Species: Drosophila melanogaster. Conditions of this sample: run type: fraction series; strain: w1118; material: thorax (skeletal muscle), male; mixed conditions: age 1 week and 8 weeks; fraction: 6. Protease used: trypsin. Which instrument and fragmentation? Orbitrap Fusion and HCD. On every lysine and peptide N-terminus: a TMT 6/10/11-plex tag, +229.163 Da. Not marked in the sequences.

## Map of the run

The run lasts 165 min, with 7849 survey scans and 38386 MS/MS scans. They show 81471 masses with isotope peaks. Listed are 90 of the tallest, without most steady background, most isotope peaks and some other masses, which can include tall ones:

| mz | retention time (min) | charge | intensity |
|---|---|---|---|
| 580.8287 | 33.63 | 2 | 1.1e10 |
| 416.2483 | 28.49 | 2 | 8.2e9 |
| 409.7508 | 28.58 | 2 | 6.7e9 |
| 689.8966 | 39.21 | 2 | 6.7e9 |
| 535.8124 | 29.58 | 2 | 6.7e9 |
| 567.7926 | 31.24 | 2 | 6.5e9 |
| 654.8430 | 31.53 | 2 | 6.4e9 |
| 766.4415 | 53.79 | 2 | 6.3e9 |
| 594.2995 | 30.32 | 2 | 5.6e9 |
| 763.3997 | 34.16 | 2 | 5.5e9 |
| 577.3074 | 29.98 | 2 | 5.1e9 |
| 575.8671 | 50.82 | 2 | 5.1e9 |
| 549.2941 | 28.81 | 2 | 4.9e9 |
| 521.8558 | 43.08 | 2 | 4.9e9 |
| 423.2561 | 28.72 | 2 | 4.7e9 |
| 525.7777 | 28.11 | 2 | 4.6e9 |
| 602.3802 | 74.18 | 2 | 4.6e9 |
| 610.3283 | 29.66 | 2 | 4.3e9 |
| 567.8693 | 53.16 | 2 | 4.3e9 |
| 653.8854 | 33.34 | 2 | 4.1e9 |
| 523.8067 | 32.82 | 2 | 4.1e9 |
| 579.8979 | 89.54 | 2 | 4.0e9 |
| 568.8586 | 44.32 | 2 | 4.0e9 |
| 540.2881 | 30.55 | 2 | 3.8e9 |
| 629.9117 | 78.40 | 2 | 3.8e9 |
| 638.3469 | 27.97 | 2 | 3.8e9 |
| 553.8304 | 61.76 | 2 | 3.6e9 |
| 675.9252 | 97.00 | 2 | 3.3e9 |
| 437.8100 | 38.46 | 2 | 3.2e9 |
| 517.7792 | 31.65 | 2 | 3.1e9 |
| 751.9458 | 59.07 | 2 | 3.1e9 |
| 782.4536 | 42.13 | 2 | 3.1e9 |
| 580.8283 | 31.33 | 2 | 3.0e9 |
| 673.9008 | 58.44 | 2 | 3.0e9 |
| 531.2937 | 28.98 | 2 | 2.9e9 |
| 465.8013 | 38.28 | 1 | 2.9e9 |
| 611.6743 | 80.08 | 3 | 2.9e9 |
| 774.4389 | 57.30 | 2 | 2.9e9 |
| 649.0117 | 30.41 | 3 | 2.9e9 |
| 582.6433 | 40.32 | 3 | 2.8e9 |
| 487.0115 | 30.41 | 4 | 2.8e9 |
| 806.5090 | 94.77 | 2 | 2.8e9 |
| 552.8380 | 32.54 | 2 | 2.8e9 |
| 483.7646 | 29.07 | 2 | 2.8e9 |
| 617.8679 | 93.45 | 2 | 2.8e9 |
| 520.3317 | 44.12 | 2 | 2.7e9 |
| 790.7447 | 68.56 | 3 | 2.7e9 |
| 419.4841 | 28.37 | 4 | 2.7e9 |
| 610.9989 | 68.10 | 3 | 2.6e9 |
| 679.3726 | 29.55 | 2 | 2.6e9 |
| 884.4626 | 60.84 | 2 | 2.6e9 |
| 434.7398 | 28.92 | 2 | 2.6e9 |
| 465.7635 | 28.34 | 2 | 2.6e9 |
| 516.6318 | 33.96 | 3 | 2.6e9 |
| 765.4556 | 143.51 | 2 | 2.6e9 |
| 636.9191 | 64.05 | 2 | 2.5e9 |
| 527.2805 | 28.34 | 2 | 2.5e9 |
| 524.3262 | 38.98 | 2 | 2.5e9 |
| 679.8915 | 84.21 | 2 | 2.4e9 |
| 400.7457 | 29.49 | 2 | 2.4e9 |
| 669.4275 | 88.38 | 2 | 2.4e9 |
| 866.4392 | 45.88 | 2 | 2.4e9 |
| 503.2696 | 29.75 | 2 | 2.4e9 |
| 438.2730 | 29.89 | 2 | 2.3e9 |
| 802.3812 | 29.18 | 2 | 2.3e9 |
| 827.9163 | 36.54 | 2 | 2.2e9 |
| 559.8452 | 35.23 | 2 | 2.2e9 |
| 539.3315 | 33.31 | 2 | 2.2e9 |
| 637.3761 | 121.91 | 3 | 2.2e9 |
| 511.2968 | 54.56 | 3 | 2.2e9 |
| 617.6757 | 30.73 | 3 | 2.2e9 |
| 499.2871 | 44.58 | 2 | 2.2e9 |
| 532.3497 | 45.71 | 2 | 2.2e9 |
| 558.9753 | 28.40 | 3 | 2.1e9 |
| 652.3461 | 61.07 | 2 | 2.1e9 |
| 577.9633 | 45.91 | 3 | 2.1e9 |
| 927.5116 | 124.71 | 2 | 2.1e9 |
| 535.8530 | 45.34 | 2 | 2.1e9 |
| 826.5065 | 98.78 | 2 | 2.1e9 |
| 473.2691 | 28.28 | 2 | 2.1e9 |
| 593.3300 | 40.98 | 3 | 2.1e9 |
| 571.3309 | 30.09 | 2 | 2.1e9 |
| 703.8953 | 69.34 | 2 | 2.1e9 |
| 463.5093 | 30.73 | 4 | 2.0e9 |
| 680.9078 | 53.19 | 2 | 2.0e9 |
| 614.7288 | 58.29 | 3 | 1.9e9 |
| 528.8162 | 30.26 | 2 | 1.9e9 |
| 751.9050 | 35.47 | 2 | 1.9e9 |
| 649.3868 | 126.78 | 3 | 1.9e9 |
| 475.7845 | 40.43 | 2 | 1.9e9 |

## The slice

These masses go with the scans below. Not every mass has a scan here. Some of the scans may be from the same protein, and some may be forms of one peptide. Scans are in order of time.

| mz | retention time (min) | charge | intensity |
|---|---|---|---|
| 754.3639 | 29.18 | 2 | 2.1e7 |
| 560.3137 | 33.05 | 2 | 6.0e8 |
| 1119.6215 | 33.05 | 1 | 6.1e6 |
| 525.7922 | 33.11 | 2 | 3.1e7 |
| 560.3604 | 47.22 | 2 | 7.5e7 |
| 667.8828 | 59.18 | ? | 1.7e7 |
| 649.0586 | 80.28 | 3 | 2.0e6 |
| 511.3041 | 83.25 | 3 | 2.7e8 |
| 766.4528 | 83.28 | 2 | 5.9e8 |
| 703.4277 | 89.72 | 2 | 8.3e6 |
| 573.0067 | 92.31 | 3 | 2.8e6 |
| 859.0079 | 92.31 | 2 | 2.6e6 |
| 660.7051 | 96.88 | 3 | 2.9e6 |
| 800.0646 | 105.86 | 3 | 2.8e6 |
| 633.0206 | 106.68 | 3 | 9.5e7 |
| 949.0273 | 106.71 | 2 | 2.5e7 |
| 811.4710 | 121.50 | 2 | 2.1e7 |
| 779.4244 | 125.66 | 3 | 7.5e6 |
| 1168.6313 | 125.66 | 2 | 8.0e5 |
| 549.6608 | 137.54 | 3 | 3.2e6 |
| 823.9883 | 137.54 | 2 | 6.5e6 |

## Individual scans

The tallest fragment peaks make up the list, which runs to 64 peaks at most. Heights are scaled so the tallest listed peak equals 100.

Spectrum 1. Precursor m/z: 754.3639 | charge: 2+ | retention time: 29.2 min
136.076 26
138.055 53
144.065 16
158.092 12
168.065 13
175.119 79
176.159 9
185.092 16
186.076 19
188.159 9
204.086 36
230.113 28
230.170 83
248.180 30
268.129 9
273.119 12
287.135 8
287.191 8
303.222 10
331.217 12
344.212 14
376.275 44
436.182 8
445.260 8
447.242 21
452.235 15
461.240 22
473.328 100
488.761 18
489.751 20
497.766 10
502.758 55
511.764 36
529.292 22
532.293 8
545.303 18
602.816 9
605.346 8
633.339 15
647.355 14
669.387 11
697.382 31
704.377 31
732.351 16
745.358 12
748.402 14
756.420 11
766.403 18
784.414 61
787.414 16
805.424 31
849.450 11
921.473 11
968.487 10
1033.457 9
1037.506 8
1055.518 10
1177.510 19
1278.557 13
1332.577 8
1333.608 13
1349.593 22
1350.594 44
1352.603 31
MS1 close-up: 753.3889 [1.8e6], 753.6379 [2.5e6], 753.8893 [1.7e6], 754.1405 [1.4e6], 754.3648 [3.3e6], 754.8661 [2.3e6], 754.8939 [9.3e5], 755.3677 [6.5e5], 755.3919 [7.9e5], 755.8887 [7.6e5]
Assignment: TGSGTATYSYDR
Probability: 0.99
Could also be: nothing close
Matched peaks: 136.076 -> imm Y, 158.092 -> y1-NH3, 175.119 -> y1, 230.113 -> internal GTA, 230.170 -> cleaved tag, 273.119 -> y2-NH3, 303.222 -> a1, 331.217 -> b1, 436.182 -> y3-NH3, 532.293 -> b4, 605.346 -> a5, 633.339 -> b5, 704.377 -> b6, 745.358 -> precursor-H2O^2+, 787.414 -> b7-H2O, 805.424 -> b7, 968.487 -> b8, 1033.457 -> y9, 1037.506 -> b9-H2O, 1055.518 -> b9, 1177.510 -> y11, 1333.608 -> b11

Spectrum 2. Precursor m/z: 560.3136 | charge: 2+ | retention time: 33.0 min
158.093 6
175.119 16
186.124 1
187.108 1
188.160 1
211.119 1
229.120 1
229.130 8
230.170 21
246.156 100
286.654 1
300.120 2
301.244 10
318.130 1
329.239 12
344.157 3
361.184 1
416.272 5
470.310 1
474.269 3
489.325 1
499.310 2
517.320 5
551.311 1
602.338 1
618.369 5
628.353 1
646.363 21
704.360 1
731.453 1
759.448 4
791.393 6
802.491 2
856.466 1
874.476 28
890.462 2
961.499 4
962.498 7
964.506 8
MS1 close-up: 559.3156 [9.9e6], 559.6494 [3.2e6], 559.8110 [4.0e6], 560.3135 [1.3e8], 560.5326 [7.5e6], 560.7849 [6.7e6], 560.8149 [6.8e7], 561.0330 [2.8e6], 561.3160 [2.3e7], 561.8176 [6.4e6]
Assignment: VSTEIDAR
Probability: 0.99
Could also be: nothing close
Matched peaks: 158.093 -> y1-NH3, 175.119 -> y1, 229.120 -> internal ID, 229.130 -> y2-NH3, 230.170 -> cleaved tag, 246.156 -> y2, 300.120 -> internal STE-H2O, 301.244 -> a1, 318.130 -> internal STE, 329.239 -> b1, 344.157 -> y3-NH3, 361.184 -> y3, 416.272 -> b2, 474.269 -> y4, 489.325 -> a3, 499.310 -> b3-H2O, 517.320 -> b3, 551.311 -> precursor-H2O^2+, 618.369 -> a4, 628.353 -> b4-H2O, 646.363 -> b4, 704.360 -> y6, 731.453 -> a5, 759.448 -> b5, 791.393 -> y7, 856.466 -> b6-H2O, 874.476 -> b6

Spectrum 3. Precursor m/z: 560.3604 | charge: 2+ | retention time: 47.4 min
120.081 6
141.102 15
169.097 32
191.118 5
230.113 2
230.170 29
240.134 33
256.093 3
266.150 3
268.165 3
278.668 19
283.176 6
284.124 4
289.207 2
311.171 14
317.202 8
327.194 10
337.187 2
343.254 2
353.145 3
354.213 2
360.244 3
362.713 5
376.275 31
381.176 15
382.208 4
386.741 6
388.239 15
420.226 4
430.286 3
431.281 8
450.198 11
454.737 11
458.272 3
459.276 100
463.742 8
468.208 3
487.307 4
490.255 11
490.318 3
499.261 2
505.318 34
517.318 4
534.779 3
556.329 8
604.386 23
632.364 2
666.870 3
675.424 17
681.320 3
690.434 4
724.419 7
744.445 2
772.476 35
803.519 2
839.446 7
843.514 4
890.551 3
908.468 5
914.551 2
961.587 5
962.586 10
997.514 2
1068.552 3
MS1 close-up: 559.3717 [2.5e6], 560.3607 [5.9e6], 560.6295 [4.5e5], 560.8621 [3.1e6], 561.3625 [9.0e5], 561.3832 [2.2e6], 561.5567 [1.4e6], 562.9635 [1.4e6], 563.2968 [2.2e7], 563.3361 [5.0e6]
Assignment: no reliable match

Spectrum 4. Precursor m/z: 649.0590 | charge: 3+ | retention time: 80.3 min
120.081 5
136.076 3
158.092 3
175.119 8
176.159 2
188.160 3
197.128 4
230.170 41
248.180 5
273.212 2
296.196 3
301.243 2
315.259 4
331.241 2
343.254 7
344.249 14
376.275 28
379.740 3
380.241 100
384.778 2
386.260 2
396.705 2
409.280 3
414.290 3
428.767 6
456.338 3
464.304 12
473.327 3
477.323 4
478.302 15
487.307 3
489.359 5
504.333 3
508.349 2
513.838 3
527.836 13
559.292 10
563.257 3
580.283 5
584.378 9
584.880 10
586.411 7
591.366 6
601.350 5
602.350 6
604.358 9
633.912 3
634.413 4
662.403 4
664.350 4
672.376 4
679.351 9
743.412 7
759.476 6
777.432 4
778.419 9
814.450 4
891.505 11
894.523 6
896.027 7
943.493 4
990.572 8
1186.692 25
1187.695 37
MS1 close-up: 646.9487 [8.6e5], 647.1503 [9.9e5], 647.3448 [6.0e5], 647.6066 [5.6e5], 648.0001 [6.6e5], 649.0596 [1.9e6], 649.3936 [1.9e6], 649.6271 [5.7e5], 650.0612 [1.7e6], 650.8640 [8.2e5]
Assignment: KGDPVVLVVNSGFR
Probability: 0.99
Could also be: nothing close
Matched peaks: 120.081 -> imm F, 158.092 -> y1-NH3, 175.119 -> y1, 197.128 -> internal PV, 230.170 -> cleaved tag, 296.196 -> internal PVV, 380.241 -> b3^2+, 409.280 -> internal PVVL, 428.767 -> b4^2+, 478.302 -> b5^2+, 508.349 -> internal PVVLV, 527.836 -> b6^2+, 563.257 -> y5-NH3, 580.283 -> y5, 584.378 -> b7^2+, 584.880 -> b7^2+ M+1, 633.912 -> b8^2+, 679.351 -> y6, 759.476 -> b3, 778.419 -> y7, 891.505 -> y8, 990.572 -> y9, 1186.692 -> y11, 1187.695 -> y11 M+1

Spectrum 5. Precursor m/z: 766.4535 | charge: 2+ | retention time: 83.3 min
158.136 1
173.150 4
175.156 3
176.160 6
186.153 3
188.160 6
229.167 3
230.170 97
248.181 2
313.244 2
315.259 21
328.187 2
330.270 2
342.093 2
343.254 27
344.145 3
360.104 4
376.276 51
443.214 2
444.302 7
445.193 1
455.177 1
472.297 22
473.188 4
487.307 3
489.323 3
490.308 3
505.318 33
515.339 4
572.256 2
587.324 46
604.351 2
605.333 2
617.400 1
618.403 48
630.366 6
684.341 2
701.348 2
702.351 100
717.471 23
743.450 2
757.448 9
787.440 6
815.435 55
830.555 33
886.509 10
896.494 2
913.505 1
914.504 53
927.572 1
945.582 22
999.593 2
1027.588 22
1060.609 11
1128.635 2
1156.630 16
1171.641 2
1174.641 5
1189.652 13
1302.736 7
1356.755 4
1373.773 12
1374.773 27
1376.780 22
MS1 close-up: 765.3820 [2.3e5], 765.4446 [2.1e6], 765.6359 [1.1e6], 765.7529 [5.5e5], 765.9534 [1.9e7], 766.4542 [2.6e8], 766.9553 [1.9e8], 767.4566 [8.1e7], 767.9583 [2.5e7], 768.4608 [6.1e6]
Assignment: LEDDLVLEK
Probability: 0.99
Could also be: nothing close
Matched peaks: 230.170 -> cleaved tag, 315.259 -> a1, 328.187 -> internal DLV, 342.093 -> internal EDD-H2O, 343.254 -> b1, 344.145 -> internal DDL, 360.104 -> internal EDD, 376.276 -> y1, 443.214 -> internal DDLV, 444.302 -> a2, 472.297 -> b2, 473.188 -> internal EDDL, 487.307 -> y2-H2O, 505.318 -> y2, 587.324 -> b3, 618.403 -> y3, 684.341 -> b4-H2O, 702.351 -> b4, 717.471 -> y4, 757.448 -> precursor-H2O^2+, 787.440 -> a5, 815.435 -> b5, 830.555 -> y5, 886.509 -> a6, 896.494 -> b6-H2O, 914.504 -> b6, 927.572 -> y6-H2O, 945.582 -> y6, 999.593 -> a7, 1027.588 -> b7, 1060.609 -> y7, 1128.635 -> a8, 1156.630 -> b8, 1171.641 -> y8-H2O, 1189.652 -> y8

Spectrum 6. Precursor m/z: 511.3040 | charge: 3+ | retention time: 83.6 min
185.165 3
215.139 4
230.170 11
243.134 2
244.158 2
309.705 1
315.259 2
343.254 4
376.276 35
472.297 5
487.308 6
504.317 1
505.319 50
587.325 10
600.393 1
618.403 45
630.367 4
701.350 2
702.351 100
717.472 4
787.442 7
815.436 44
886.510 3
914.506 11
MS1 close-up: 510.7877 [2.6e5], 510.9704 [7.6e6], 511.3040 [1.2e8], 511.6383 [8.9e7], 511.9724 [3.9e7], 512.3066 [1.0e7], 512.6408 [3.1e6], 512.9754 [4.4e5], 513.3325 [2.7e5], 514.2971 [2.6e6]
The same neutral mass as scan 5, in a different charge state and at about the same time. Recurring here: scan 5's b3, b4, b5, b6, y1, y2, y3 and y4.
Assignment: LEDDLVLEK
Probability: 0.99
Could also be: nothing close
Matched peaks: 215.139 -> internal LE-CO, 230.170 -> cleaved tag, 243.134 -> internal LE, 244.158 -> y2-H2O^2+, 309.705 -> y3^2+, 315.259 -> a1, 343.254 -> b1, 376.276 -> y1, 472.297 -> b2, 487.308 -> y2-H2O, 505.319 -> y2, 587.325 -> b3, 600.393 -> y3-H2O, 618.403 -> y3, 702.351 -> b4, 717.472 -> y4, 787.442 -> a5, 815.436 -> b5, 886.510 -> a6, 914.506 -> b6

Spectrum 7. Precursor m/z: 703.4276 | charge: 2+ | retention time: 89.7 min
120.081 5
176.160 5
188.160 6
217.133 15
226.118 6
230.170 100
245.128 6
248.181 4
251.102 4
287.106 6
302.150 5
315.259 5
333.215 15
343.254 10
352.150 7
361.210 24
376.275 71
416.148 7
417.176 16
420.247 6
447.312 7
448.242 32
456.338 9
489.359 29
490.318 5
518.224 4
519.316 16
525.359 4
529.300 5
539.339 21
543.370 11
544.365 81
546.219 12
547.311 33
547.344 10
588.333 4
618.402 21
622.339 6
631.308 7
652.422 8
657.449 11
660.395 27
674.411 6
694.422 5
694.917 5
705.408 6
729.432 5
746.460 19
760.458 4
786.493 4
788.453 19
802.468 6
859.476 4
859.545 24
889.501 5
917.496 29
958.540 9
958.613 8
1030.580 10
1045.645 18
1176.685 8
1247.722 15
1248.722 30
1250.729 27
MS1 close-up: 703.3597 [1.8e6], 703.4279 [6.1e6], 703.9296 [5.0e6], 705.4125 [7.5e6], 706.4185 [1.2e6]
Assignment: MSVLQELK
Probability: 0.99
Could also be: nothing close
Matched peaks: 230.170 -> cleaved tag, 333.215 -> a1, 361.210 -> b1, 376.275 -> y1, 420.247 -> a2, 448.242 -> b2, 489.359 -> y2, 519.316 -> a3, 529.300 -> b3-H2O, 547.311 -> b3, 618.402 -> y3, 660.395 -> b4, 694.422 -> precursor-H2O^2+, 694.917 -> precursor-NH3^2+, 729.432 -> y4-NH3, 746.460 -> y4, 760.458 -> a5, 788.453 -> b5, 859.545 -> y5, 889.501 -> a6, 917.496 -> b6, 958.613 -> y6, 1030.580 -> b7, 1045.645 -> y7
Probable co-eluting peptide: IISMQQGGDLGQIYK, 3+, precursor 703.73. Ions: 456.338 -> b2, 539.339 -> y2, 543.370 -> b3, 652.422 -> y3, 674.411 -> b4, 802.468 -> b5

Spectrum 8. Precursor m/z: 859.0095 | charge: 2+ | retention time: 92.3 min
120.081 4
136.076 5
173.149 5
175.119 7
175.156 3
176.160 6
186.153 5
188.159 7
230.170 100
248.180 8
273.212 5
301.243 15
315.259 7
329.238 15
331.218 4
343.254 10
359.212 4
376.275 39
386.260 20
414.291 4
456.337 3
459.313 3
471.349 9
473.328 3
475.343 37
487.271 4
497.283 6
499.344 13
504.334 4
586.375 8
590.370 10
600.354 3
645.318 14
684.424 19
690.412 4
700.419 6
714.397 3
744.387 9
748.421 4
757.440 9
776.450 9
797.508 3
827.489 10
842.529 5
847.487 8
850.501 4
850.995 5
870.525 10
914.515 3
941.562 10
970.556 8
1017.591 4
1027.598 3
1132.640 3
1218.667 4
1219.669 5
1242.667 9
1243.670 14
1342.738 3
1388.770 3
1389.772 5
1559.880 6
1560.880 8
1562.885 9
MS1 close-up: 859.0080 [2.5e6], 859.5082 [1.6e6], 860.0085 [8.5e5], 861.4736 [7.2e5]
Assignment: VGISNGLAWDVK
Probability: 0.99
Could also be: nothing close
Matched peaks: 230.170 -> cleaved tag, 301.243 -> a1, 329.238 -> b1, 376.275 -> y1, 386.260 -> b2, 471.349 -> a3, 475.343 -> y2, 499.344 -> b3, 586.375 -> b4, 590.370 -> y3, 700.419 -> b5, 757.440 -> b6, 776.450 -> y4, 842.529 -> a7, 847.487 -> y5, 870.525 -> b7, 941.562 -> b8, 1017.591 -> y7, 1218.667 -> y9, 1219.669 -> y9 M+1, 1242.667 -> b10, 1243.670 -> b10 M+1, 1388.770 -> y11, 1389.772 -> y11 M+1

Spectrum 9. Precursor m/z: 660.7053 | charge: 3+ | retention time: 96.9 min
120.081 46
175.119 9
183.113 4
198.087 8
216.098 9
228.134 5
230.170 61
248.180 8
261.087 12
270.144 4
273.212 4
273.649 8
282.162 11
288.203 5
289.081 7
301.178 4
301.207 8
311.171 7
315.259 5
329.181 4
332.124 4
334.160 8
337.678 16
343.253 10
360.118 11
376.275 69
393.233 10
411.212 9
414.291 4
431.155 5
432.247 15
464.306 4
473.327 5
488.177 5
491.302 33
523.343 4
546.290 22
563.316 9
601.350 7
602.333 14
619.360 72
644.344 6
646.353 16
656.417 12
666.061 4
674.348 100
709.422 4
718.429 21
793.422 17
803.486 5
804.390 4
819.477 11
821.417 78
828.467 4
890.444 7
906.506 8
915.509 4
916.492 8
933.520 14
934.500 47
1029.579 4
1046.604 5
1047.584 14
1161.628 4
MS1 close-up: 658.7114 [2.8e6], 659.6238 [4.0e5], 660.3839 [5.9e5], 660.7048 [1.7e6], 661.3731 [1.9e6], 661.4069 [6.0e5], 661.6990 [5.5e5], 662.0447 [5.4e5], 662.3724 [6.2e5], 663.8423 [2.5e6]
Assignment: AMNQFLLNTVQDK
Probability: 0.99
Could also be: nothing close
Matched peaks: 120.081 -> imm F, 198.087 -> internal NT-H2O, 216.098 -> internal NT, 228.134 -> internal LN, 230.170 -> cleaved tag, 273.212 -> a1, 301.178 -> y3-H2O^2+, 301.207 -> b1, 311.171 -> internal LNT-H2O, 329.181 -> internal LNT, 376.275 -> y1, 432.247 -> b2, 491.302 -> y2, 546.290 -> b3, 601.350 -> y3-H2O, 602.333 -> y3-NH3, 619.360 -> y3, 646.353 -> a4, 674.348 -> b4, 718.429 -> y4, 793.422 -> a5, 804.390 -> b5-NH3, 819.477 -> y5, 821.417 -> b5, 906.506 -> a6, 915.509 -> y6-H2O, 916.492 -> b6-H2O, 933.520 -> y6, 934.500 -> b6, 1029.579 -> b7-H2O, 1046.604 -> y7, 1047.584 -> b7, 1161.628 -> b8

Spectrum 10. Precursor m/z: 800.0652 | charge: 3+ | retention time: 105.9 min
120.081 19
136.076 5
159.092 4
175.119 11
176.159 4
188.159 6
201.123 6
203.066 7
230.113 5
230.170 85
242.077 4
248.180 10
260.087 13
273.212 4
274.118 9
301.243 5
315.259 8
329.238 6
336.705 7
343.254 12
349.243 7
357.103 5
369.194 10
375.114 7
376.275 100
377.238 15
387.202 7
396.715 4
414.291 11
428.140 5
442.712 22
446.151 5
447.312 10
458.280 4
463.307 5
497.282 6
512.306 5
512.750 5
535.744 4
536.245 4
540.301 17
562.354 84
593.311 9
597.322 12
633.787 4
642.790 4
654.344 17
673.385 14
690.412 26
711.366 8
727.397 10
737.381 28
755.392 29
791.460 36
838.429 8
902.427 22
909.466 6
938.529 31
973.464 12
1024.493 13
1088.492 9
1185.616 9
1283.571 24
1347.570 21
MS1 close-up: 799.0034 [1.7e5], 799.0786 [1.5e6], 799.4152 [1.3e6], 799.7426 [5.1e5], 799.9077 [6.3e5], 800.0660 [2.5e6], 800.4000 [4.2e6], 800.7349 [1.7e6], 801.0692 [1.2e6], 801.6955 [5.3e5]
Assignment: FYGGTM[Oxidation]ADSGDIFTQWK
Probability: 0.99
Could also be: nothing close
Matched peaks: 120.081 -> imm F, 136.076 -> imm Y, 159.092 -> imm W, 203.066 -> internal DS, 230.113 -> internal TQ, 230.170 -> cleaved tag, 242.077 -> internal DSG-H2O, 260.087 -> internal DSG, 349.243 -> a1, 375.114 -> internal DSGD, 376.275 -> y1, 377.238 -> b1, 512.306 -> a2, 540.301 -> b2, 562.354 -> y2, 597.322 -> b3, 654.344 -> b4, 673.385 -> y3-NH3, 690.412 -> y3, 727.397 -> a5, 737.381 -> b5-H2O, 755.392 -> b5, 791.460 -> y4, 838.429 -> b6-CH4SO, 902.427 -> b6, 909.466 -> b7-CH4SO, 938.529 -> y5, 973.464 -> b7, 1024.493 -> b8-CH4SO, 1088.492 -> b8, 1283.571 -> b11-CH4SO, 1347.570 -> b11

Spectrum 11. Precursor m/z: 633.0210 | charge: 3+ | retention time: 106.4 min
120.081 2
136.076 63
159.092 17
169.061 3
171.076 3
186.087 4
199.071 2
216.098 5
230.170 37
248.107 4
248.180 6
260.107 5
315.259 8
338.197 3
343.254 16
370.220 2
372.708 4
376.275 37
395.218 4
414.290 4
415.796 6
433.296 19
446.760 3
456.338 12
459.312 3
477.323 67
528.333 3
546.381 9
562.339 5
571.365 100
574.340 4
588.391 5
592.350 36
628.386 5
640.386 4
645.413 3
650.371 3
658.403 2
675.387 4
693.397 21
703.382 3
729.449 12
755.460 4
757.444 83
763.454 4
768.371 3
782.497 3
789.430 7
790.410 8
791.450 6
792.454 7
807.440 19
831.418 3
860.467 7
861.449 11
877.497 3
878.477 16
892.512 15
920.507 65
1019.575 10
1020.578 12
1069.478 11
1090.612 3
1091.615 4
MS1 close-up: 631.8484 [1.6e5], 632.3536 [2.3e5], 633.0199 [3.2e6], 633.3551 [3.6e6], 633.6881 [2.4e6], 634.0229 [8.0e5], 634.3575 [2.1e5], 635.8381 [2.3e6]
Assignment: ILDWYVANTDTK
Probability: 0.99
Could also be: nothing close
Matched peaks: 136.076 -> imm Y, 159.092 -> imm W, 186.087 -> internal AN, 216.098 -> internal NT, 230.170 -> cleaved tag, 315.259 -> a1, 338.197 -> y4-H2O^2+, 343.254 -> b1, 376.275 -> y1, 395.218 -> y5-H2O^2+, 456.338 -> b2, 459.312 -> y2-H2O, 477.323 -> y2, 571.365 -> b3, 574.340 -> y3-H2O, 592.350 -> y3, 675.387 -> y4-H2O, 693.397 -> y4, 729.449 -> a4, 757.444 -> b4, 789.430 -> y5-H2O, 790.410 -> y5-NH3, 807.440 -> y5, 860.467 -> y6-H2O, 861.449 -> y6-NH3, 878.477 -> y6, 892.512 -> a5, 920.507 -> b5, 1019.575 -> b6, 1020.578 -> b6 M+1, 1090.612 -> b7, 1091.615 -> b7 M+1

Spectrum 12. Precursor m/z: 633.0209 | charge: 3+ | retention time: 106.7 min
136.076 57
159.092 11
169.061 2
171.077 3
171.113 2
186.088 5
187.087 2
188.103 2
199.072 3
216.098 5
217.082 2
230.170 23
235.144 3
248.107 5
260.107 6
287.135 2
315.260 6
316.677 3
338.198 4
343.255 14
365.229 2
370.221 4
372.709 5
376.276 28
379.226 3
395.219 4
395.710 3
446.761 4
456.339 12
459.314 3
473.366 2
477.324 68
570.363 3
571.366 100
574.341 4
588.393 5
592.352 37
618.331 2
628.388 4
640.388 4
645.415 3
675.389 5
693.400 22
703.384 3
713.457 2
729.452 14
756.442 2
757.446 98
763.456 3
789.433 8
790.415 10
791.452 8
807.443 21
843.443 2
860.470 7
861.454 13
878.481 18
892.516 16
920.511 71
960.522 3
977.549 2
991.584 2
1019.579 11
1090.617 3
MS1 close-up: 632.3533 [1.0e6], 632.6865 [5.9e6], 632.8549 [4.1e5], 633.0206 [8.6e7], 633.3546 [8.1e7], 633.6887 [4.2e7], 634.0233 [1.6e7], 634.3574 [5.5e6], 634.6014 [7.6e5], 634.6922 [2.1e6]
The same precursor as scan 11 and at about the same time. Shared peaks include scan 11's b6, b7, y1, y2, y3, y4, y5 and y6.
Assignment: ILDWYVANTDTK
Probability: 0.99
Could also be: nothing close
Matched peaks: 136.076 -> imm Y, 159.092 -> imm W, 171.113 -> internal VA, 186.088 -> internal AN, 188.103 -> internal NT-CO, 199.072 -> internal TD-H2O, 216.098 -> internal NT, 217.082 -> internal TD, 230.170 -> cleaved tag, 287.135 -> internal ANT, 315.260 -> a1, 338.198 -> y4-H2O^2+, 343.255 -> b1, 376.276 -> y1, 395.219 -> y5-H2O^2+, 395.710 -> y5-NH3^2+, 456.339 -> b2, 459.314 -> y2-H2O, 477.324 -> y2, 571.366 -> b3, 574.341 -> y3-H2O, 592.352 -> y3, 675.389 -> y4-H2O, 693.400 -> y4, 729.452 -> a4, 757.446 -> b4, 789.433 -> y5-H2O, 790.415 -> y5-NH3, 807.443 -> y5, 860.470 -> y6-H2O, 861.454 -> y6-NH3, 878.481 -> y6, 892.516 -> a5, 920.511 -> b5, 960.522 -> y7-NH3, 977.549 -> y7, 991.584 -> a6, 1019.579 -> b6, 1090.617 -> b7

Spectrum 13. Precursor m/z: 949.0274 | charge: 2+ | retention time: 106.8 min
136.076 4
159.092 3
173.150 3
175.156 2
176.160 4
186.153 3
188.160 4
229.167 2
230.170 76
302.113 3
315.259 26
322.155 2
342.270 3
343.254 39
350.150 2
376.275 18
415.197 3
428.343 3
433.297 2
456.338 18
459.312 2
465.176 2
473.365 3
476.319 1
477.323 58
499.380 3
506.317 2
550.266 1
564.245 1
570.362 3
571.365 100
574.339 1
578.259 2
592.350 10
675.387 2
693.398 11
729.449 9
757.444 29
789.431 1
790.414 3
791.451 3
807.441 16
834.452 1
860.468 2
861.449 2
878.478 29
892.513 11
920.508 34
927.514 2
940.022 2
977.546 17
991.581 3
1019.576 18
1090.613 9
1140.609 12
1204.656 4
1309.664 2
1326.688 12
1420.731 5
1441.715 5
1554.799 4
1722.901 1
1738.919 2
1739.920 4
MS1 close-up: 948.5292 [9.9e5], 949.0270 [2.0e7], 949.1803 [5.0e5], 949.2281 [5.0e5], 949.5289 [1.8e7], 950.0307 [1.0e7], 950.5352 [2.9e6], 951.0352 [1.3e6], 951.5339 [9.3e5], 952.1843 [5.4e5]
The same neutral mass as scan 12, at another charge and at about the same time. Recurring here: scan 12's b7, y1, y2, y3, y4, y5, y6 and y7.
Assignment: ILDWYVANTDTK
Probability: 0.99
Could also be: nothing close
Matched peaks: 136.076 -> imm Y, 159.092 -> imm W, 230.170 -> cleaved tag, 302.113 -> internal DW, 315.259 -> a1, 322.155 -> internal WY-CO, 343.254 -> b1, 350.150 -> internal WY, 376.275 -> y1, 415.197 -> internal LDW, 428.343 -> a2, 456.338 -> b2, 459.312 -> y2-H2O, 465.176 -> internal DWY, 477.323 -> y2, 564.245 -> internal DWYV, 571.365 -> b3, 574.339 -> y3-H2O, 578.259 -> internal LDWY, 592.350 -> y3, 675.387 -> y4-H2O, 693.398 -> y4, 729.449 -> a4, 757.444 -> b4, 789.431 -> y5-H2O, 790.414 -> y5-NH3, 807.441 -> y5, 860.468 -> y6-H2O, 861.449 -> y6-NH3, 878.478 -> y6, 892.513 -> a5, 920.508 -> b5, 940.022 -> precursor-H2O^2+, 977.546 -> y7, 991.581 -> a6, 1019.576 -> b6, 1090.613 -> b7, 1140.609 -> y8, 1204.656 -> b8, 1309.664 -> y9-NH3, 1326.688 -> y9, 1420.731 -> b10, 1441.715 -> y10, 1554.799 -> y11

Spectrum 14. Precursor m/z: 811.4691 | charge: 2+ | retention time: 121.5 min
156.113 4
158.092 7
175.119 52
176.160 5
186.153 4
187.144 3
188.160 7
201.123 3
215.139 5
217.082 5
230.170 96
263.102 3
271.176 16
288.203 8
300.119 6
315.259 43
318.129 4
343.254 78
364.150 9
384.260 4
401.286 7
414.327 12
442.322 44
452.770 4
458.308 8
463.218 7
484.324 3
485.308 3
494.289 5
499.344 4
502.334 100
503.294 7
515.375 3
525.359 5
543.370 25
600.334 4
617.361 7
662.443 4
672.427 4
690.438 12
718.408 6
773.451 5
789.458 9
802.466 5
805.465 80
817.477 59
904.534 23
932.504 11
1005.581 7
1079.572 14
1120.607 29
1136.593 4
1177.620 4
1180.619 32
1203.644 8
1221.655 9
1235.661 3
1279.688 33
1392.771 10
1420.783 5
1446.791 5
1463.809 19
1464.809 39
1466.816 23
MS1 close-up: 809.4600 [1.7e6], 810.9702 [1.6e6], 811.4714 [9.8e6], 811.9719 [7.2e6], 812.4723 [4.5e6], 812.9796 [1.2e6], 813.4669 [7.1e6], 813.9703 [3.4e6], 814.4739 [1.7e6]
Assignment: LVTFDVTDTLLR
Probability: 0.99
Could also be: nothing close
Matched peaks: 158.092 -> y1-NH3, 175.119 -> y1, 187.144 -> internal TL-CO, 201.123 -> internal VT, 215.139 -> internal TL, 217.082 -> internal TD, 230.170 -> cleaved tag, 263.102 -> internal FD, 271.176 -> y2-NH3, 288.203 -> y2, 300.119 -> internal TDT-H2O, 315.259 -> a1, 318.129 -> internal TDT, 343.254 -> b1, 364.150 -> internal TFD, 384.260 -> y3-NH3, 401.286 -> y3, 414.327 -> a2, 442.322 -> b2, 463.218 -> internal VTFD, 484.324 -> y4-H2O, 485.308 -> y4-NH3, 502.334 -> y4, 515.375 -> a3, 525.359 -> b3-H2O, 543.370 -> b3, 600.334 -> y5-NH3, 617.361 -> y5, 662.443 -> a4, 672.427 -> b4-H2O, 690.438 -> b4, 718.408 -> y6, 802.466 -> precursor-H2O^2+, 805.465 -> b5, 817.477 -> y7, 904.534 -> b6, 932.504 -> y8, 1005.581 -> b7, 1079.572 -> y9, 1120.607 -> b8, 1180.619 -> y10, 1203.644 -> b9-H2O, 1221.655 -> b9, 1279.688 -> y11

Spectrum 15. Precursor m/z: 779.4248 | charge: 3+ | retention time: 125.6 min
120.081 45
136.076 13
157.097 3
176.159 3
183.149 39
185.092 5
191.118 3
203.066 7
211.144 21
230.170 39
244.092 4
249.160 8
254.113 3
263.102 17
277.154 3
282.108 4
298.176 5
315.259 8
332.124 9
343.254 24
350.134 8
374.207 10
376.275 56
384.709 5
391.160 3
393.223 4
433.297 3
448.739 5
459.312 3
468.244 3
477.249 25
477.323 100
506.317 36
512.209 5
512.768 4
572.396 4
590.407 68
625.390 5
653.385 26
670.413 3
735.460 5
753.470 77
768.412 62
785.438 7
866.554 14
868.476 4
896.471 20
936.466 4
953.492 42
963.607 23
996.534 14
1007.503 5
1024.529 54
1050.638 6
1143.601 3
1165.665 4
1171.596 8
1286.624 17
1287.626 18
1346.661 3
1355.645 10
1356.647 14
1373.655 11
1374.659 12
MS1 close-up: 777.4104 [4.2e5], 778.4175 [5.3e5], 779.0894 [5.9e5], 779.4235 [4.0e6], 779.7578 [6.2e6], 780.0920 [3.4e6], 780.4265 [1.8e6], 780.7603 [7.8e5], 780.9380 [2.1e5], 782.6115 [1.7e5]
Assignment: LYFDQGAFDSPIYLTK
Probability: 0.99
Could also be: nothing close
Matched peaks: 120.081 -> imm F, 136.076 -> imm Y, 157.097 -> internal SP-CO, 183.149 -> internal PI-CO, 185.092 -> internal SP, 203.066 -> internal DS, 211.144 -> internal PI, 230.170 -> cleaved tag, 244.092 -> internal DQ, 249.160 -> internal IY-CO, 263.102 -> internal FD, 277.154 -> internal IY, 298.176 -> internal SPI, 315.259 -> a1, 332.124 -> internal FDS-H2O, 343.254 -> b1, 350.134 -> internal FDS, 374.207 -> internal PIY, 376.275 -> y1, 391.160 -> internal FDQ, 459.312 -> y2-H2O, 477.323 -> y2, 506.317 -> b2, 572.396 -> y3-H2O, 590.407 -> y3, 625.390 -> a3, 653.385 -> b3, 735.460 -> y4-H2O, 753.470 -> y4, 768.412 -> b4, 866.554 -> y5, 868.476 -> a5, 896.471 -> b5, 936.466 -> b6-NH3, 953.492 -> b6, 963.607 -> y6, 996.534 -> a7, 1007.503 -> b7-NH3, 1024.529 -> b7, 1050.638 -> y7, 1143.601 -> a8, 1165.665 -> y8, 1171.596 -> b8, 1286.624 -> b9, 1287.626 -> b9 M+1, 1355.645 -> b10-H2O, 1356.647 -> b10-H2O M+1, 1373.655 -> b10, 1374.659 -> b10 M+1

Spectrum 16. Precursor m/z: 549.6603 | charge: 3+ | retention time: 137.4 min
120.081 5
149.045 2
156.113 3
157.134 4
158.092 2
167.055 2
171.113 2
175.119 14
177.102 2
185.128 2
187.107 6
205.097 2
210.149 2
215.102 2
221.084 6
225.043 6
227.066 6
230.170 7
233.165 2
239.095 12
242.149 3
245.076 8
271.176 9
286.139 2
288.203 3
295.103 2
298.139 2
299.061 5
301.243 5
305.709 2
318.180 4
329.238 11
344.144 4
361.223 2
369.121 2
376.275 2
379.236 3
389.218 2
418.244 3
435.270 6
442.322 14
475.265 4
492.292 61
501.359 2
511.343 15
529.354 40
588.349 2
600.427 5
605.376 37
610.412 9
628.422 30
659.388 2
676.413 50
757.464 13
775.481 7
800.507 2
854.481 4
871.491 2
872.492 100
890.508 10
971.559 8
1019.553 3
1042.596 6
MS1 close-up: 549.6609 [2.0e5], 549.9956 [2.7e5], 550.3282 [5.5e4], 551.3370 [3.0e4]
Assignment: VLSVEDVALGFIR
Probability: 0.99
Could also be: nothing close
Matched peaks: 120.081 -> imm F, 157.134 -> internal AL-CO, 158.092 -> y1-NH3, 171.113 -> internal VA, 175.119 -> y1, 177.102 -> internal GF-CO, 185.128 -> internal AL, 187.107 -> internal SV, 205.097 -> internal GF, 215.102 -> internal DV, 227.066 -> internal ED-H2O, 230.170 -> cleaved tag, 242.149 -> internal ALG, 245.076 -> internal ED, 271.176 -> y2-NH3, 286.139 -> internal DVA, 288.203 -> y2, 301.243 -> a1, 318.180 -> internal LGF, 329.238 -> b1, 344.144 -> internal VED, 389.218 -> internal ALGF, 418.244 -> y3-NH3, 435.270 -> y3, 442.322 -> b2, 475.265 -> y4-NH3, 492.292 -> y4, 501.359 -> a3, 511.343 -> b3-H2O, 529.354 -> b3, 588.349 -> y5-NH3, 600.427 -> a4, 605.376 -> y5, 610.412 -> b4-H2O, 628.422 -> b4, 659.388 -> y6-NH3, 676.413 -> y6, 757.464 -> b5, 775.481 -> y7, 854.481 -> b6-H2O, 872.492 -> b6, 890.508 -> y8, 971.559 -> b7, 1019.553 -> y9, 1042.596 -> b8

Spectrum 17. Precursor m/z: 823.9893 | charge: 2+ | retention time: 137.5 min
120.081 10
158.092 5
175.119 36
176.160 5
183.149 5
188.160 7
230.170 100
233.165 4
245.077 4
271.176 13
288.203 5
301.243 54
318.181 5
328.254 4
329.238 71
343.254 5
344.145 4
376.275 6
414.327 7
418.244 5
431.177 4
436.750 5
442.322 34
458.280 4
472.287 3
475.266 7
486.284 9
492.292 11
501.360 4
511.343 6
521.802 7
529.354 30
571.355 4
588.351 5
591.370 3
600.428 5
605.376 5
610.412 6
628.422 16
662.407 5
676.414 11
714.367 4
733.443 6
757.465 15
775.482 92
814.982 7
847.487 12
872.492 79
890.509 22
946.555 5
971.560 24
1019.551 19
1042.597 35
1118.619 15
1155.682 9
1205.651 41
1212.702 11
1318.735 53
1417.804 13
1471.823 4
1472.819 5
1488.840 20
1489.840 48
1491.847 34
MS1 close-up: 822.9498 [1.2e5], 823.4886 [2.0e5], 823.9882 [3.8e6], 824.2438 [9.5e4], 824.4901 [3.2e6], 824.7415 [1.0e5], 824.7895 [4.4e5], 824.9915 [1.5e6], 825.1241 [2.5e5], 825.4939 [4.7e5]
The same neutral mass as scan 16, in a different charge state and at about the same time. Shared peaks include that scan's y1, y2, y4, y5, y6, y7, y8 and y9.
Assignment: VLSVEDVALGFIR
Probability: 0.99
Could also be: nothing close
Matched peaks: 120.081 -> imm F, 158.092 -> y1-NH3, 175.119 -> y1, 230.170 -> cleaved tag, 245.077 -> internal ED, 271.176 -> y2-NH3, 288.203 -> y2, 301.243 -> a1, 318.181 -> internal LGF, 329.238 -> b1, 344.145 -> internal VED, 414.327 -> a2, 418.244 -> y3-NH3, 431.177 -> internal SVED, 436.750 -> y8-H2O^2+, 442.322 -> b2, 475.266 -> y4-NH3, 492.292 -> y4, 501.360 -> a3, 511.343 -> b3-H2O, 529.354 -> b3, 588.351 -> y5-NH3, 600.428 -> a4, 605.376 -> y5, 610.412 -> b4-H2O, 628.422 -> b4, 676.414 -> y6, 757.465 -> b5, 775.482 -> y7, 814.982 -> precursor-H2O^2+, 872.492 -> b6, 890.509 -> y8, 971.560 -> b7, 1019.551 -> y9, 1042.597 -> b8, 1118.619 -> y10, 1155.682 -> b9, 1205.651 -> y11, 1212.702 -> b10, 1318.735 -> y12

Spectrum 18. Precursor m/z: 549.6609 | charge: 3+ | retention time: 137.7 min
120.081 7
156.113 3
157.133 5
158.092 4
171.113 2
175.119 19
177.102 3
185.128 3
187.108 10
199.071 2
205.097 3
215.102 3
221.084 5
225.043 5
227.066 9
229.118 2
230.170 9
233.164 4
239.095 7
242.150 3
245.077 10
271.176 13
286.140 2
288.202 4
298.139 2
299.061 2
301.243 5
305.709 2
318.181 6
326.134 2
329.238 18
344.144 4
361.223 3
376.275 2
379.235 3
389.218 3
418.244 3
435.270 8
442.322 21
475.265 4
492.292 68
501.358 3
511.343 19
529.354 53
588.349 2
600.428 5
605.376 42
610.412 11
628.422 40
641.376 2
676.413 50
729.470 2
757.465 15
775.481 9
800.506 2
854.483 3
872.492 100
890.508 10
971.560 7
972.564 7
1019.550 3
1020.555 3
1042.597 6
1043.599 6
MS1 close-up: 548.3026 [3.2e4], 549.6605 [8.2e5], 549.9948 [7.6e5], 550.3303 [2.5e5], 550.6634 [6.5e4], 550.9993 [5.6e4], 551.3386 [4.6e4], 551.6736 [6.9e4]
Same precursor as scan 16 and at about the same time. Recurring here: that scan's y2, y3, y4, y5, y6, y7, y8 and y9.
Assignment: VLSVEDVALGFIR
Probability: 0.99
Could also be: nothing close
Matched peaks: 120.081 -> imm F, 157.133 -> internal AL-CO, 158.092 -> y1-NH3, 171.113 -> internal VA, 175.119 -> y1, 177.102 -> internal GF-CO, 185.128 -> internal AL, 187.108 -> internal SV, 205.097 -> internal GF, 215.102 -> internal DV, 227.066 -> internal ED-H2O, 229.118 -> internal VE, 230.170 -> cleaved tag, 242.150 -> internal ALG, 245.077 -> internal ED, 271.176 -> y2-NH3, 286.140 -> internal DVA, 288.202 -> y2, 301.243 -> a1, 318.181 -> internal LGF, 326.134 -> internal VED-H2O, 329.238 -> b1, 344.144 -> internal VED, 389.218 -> internal ALGF, 418.244 -> y3-NH3, 435.270 -> y3, 442.322 -> b2, 475.265 -> y4-NH3, 492.292 -> y4, 501.358 -> a3, 511.343 -> b3-H2O, 529.354 -> b3, 588.349 -> y5-NH3, 600.428 -> a4, 605.376 -> y5, 610.412 -> b4-H2O, 628.422 -> b4, 676.413 -> y6, 729.470 -> a5, 757.465 -> b5, 775.481 -> y7, 854.483 -> b6-H2O, 872.492 -> b6, 890.508 -> y8, 971.560 -> b7, 972.564 -> b7 M+1, 1019.550 -> y9, 1020.555 -> y9 M+1, 1042.597 -> b8, 1043.599 -> b8 M+1

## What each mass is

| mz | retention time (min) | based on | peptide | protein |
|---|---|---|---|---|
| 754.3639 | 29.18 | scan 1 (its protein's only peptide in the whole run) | TGSGTATYSYDR | Pvr (rests on one peptide) |
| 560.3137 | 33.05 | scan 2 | VSTEIDAR | Taldo |
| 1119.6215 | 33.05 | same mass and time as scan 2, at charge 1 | VSTEIDAR | Taldo |
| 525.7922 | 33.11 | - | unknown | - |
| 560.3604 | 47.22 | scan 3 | unknown | - |
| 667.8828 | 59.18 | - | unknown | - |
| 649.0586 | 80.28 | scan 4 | KGDPVVLVVNSGFR | RE08455p (Q8MS45) |
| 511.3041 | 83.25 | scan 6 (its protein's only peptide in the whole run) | LEDDLVLEK | Tm1 (rests on one peptide) |
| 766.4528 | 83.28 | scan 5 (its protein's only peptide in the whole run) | LEDDLVLEK | Tm1 (rests on one peptide) |
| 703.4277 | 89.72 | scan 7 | MSVLQELK | Taldo |
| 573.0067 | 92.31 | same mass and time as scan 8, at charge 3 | VGISNGLAWDVK | smp-30 |
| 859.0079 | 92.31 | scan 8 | VGISNGLAWDVK | smp-30 |
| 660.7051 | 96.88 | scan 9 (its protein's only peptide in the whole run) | AMNQFLLNTVQDK | Ifrd1 (rests on one peptide) |
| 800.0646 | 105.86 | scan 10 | FYGGTM[Oxidation]ADSGDIFTQWK | smp-30 |
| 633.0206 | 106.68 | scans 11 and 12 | ILDWYVANTDTK | Taldo |
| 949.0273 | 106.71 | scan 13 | ILDWYVANTDTK | Taldo |
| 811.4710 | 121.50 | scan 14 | LVTFDVTDTLLR | IP08228p (Q4V6J9) |
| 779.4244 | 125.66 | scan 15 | LYFDQGAFDSPIYLTK | RE08455p (Q8MS45) |
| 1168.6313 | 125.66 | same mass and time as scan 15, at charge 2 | LYFDQGAFDSPIYLTK | RE08455p (Q8MS45) |
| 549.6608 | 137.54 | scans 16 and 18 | VLSVEDVALGFIR | RE08455p (Q8MS45) |
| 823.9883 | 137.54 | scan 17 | VLSVEDVALGFIR | RE08455p (Q8MS45) |

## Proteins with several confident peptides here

- Scans 2, 7, 11, 12 and 13: 3 peptides of Probable transaldolase (Taldo, Q9W1G0). These scans cover residues 12-19, 103-110 and 193-204 of its 331 residues.
- Scans 4, 15, 16, 17 and 18: 3 peptides of RE08455p (CG4752, Q8MS45). These scans cover residues 90-103, 447-459 and 668-683 of its 1294 residues.
- Scans 8 and 10: 2 peptides of Regucalcin (smp-30, H8F4T3). These scans cover residues 124-140 and 159-170 of its 306 residues.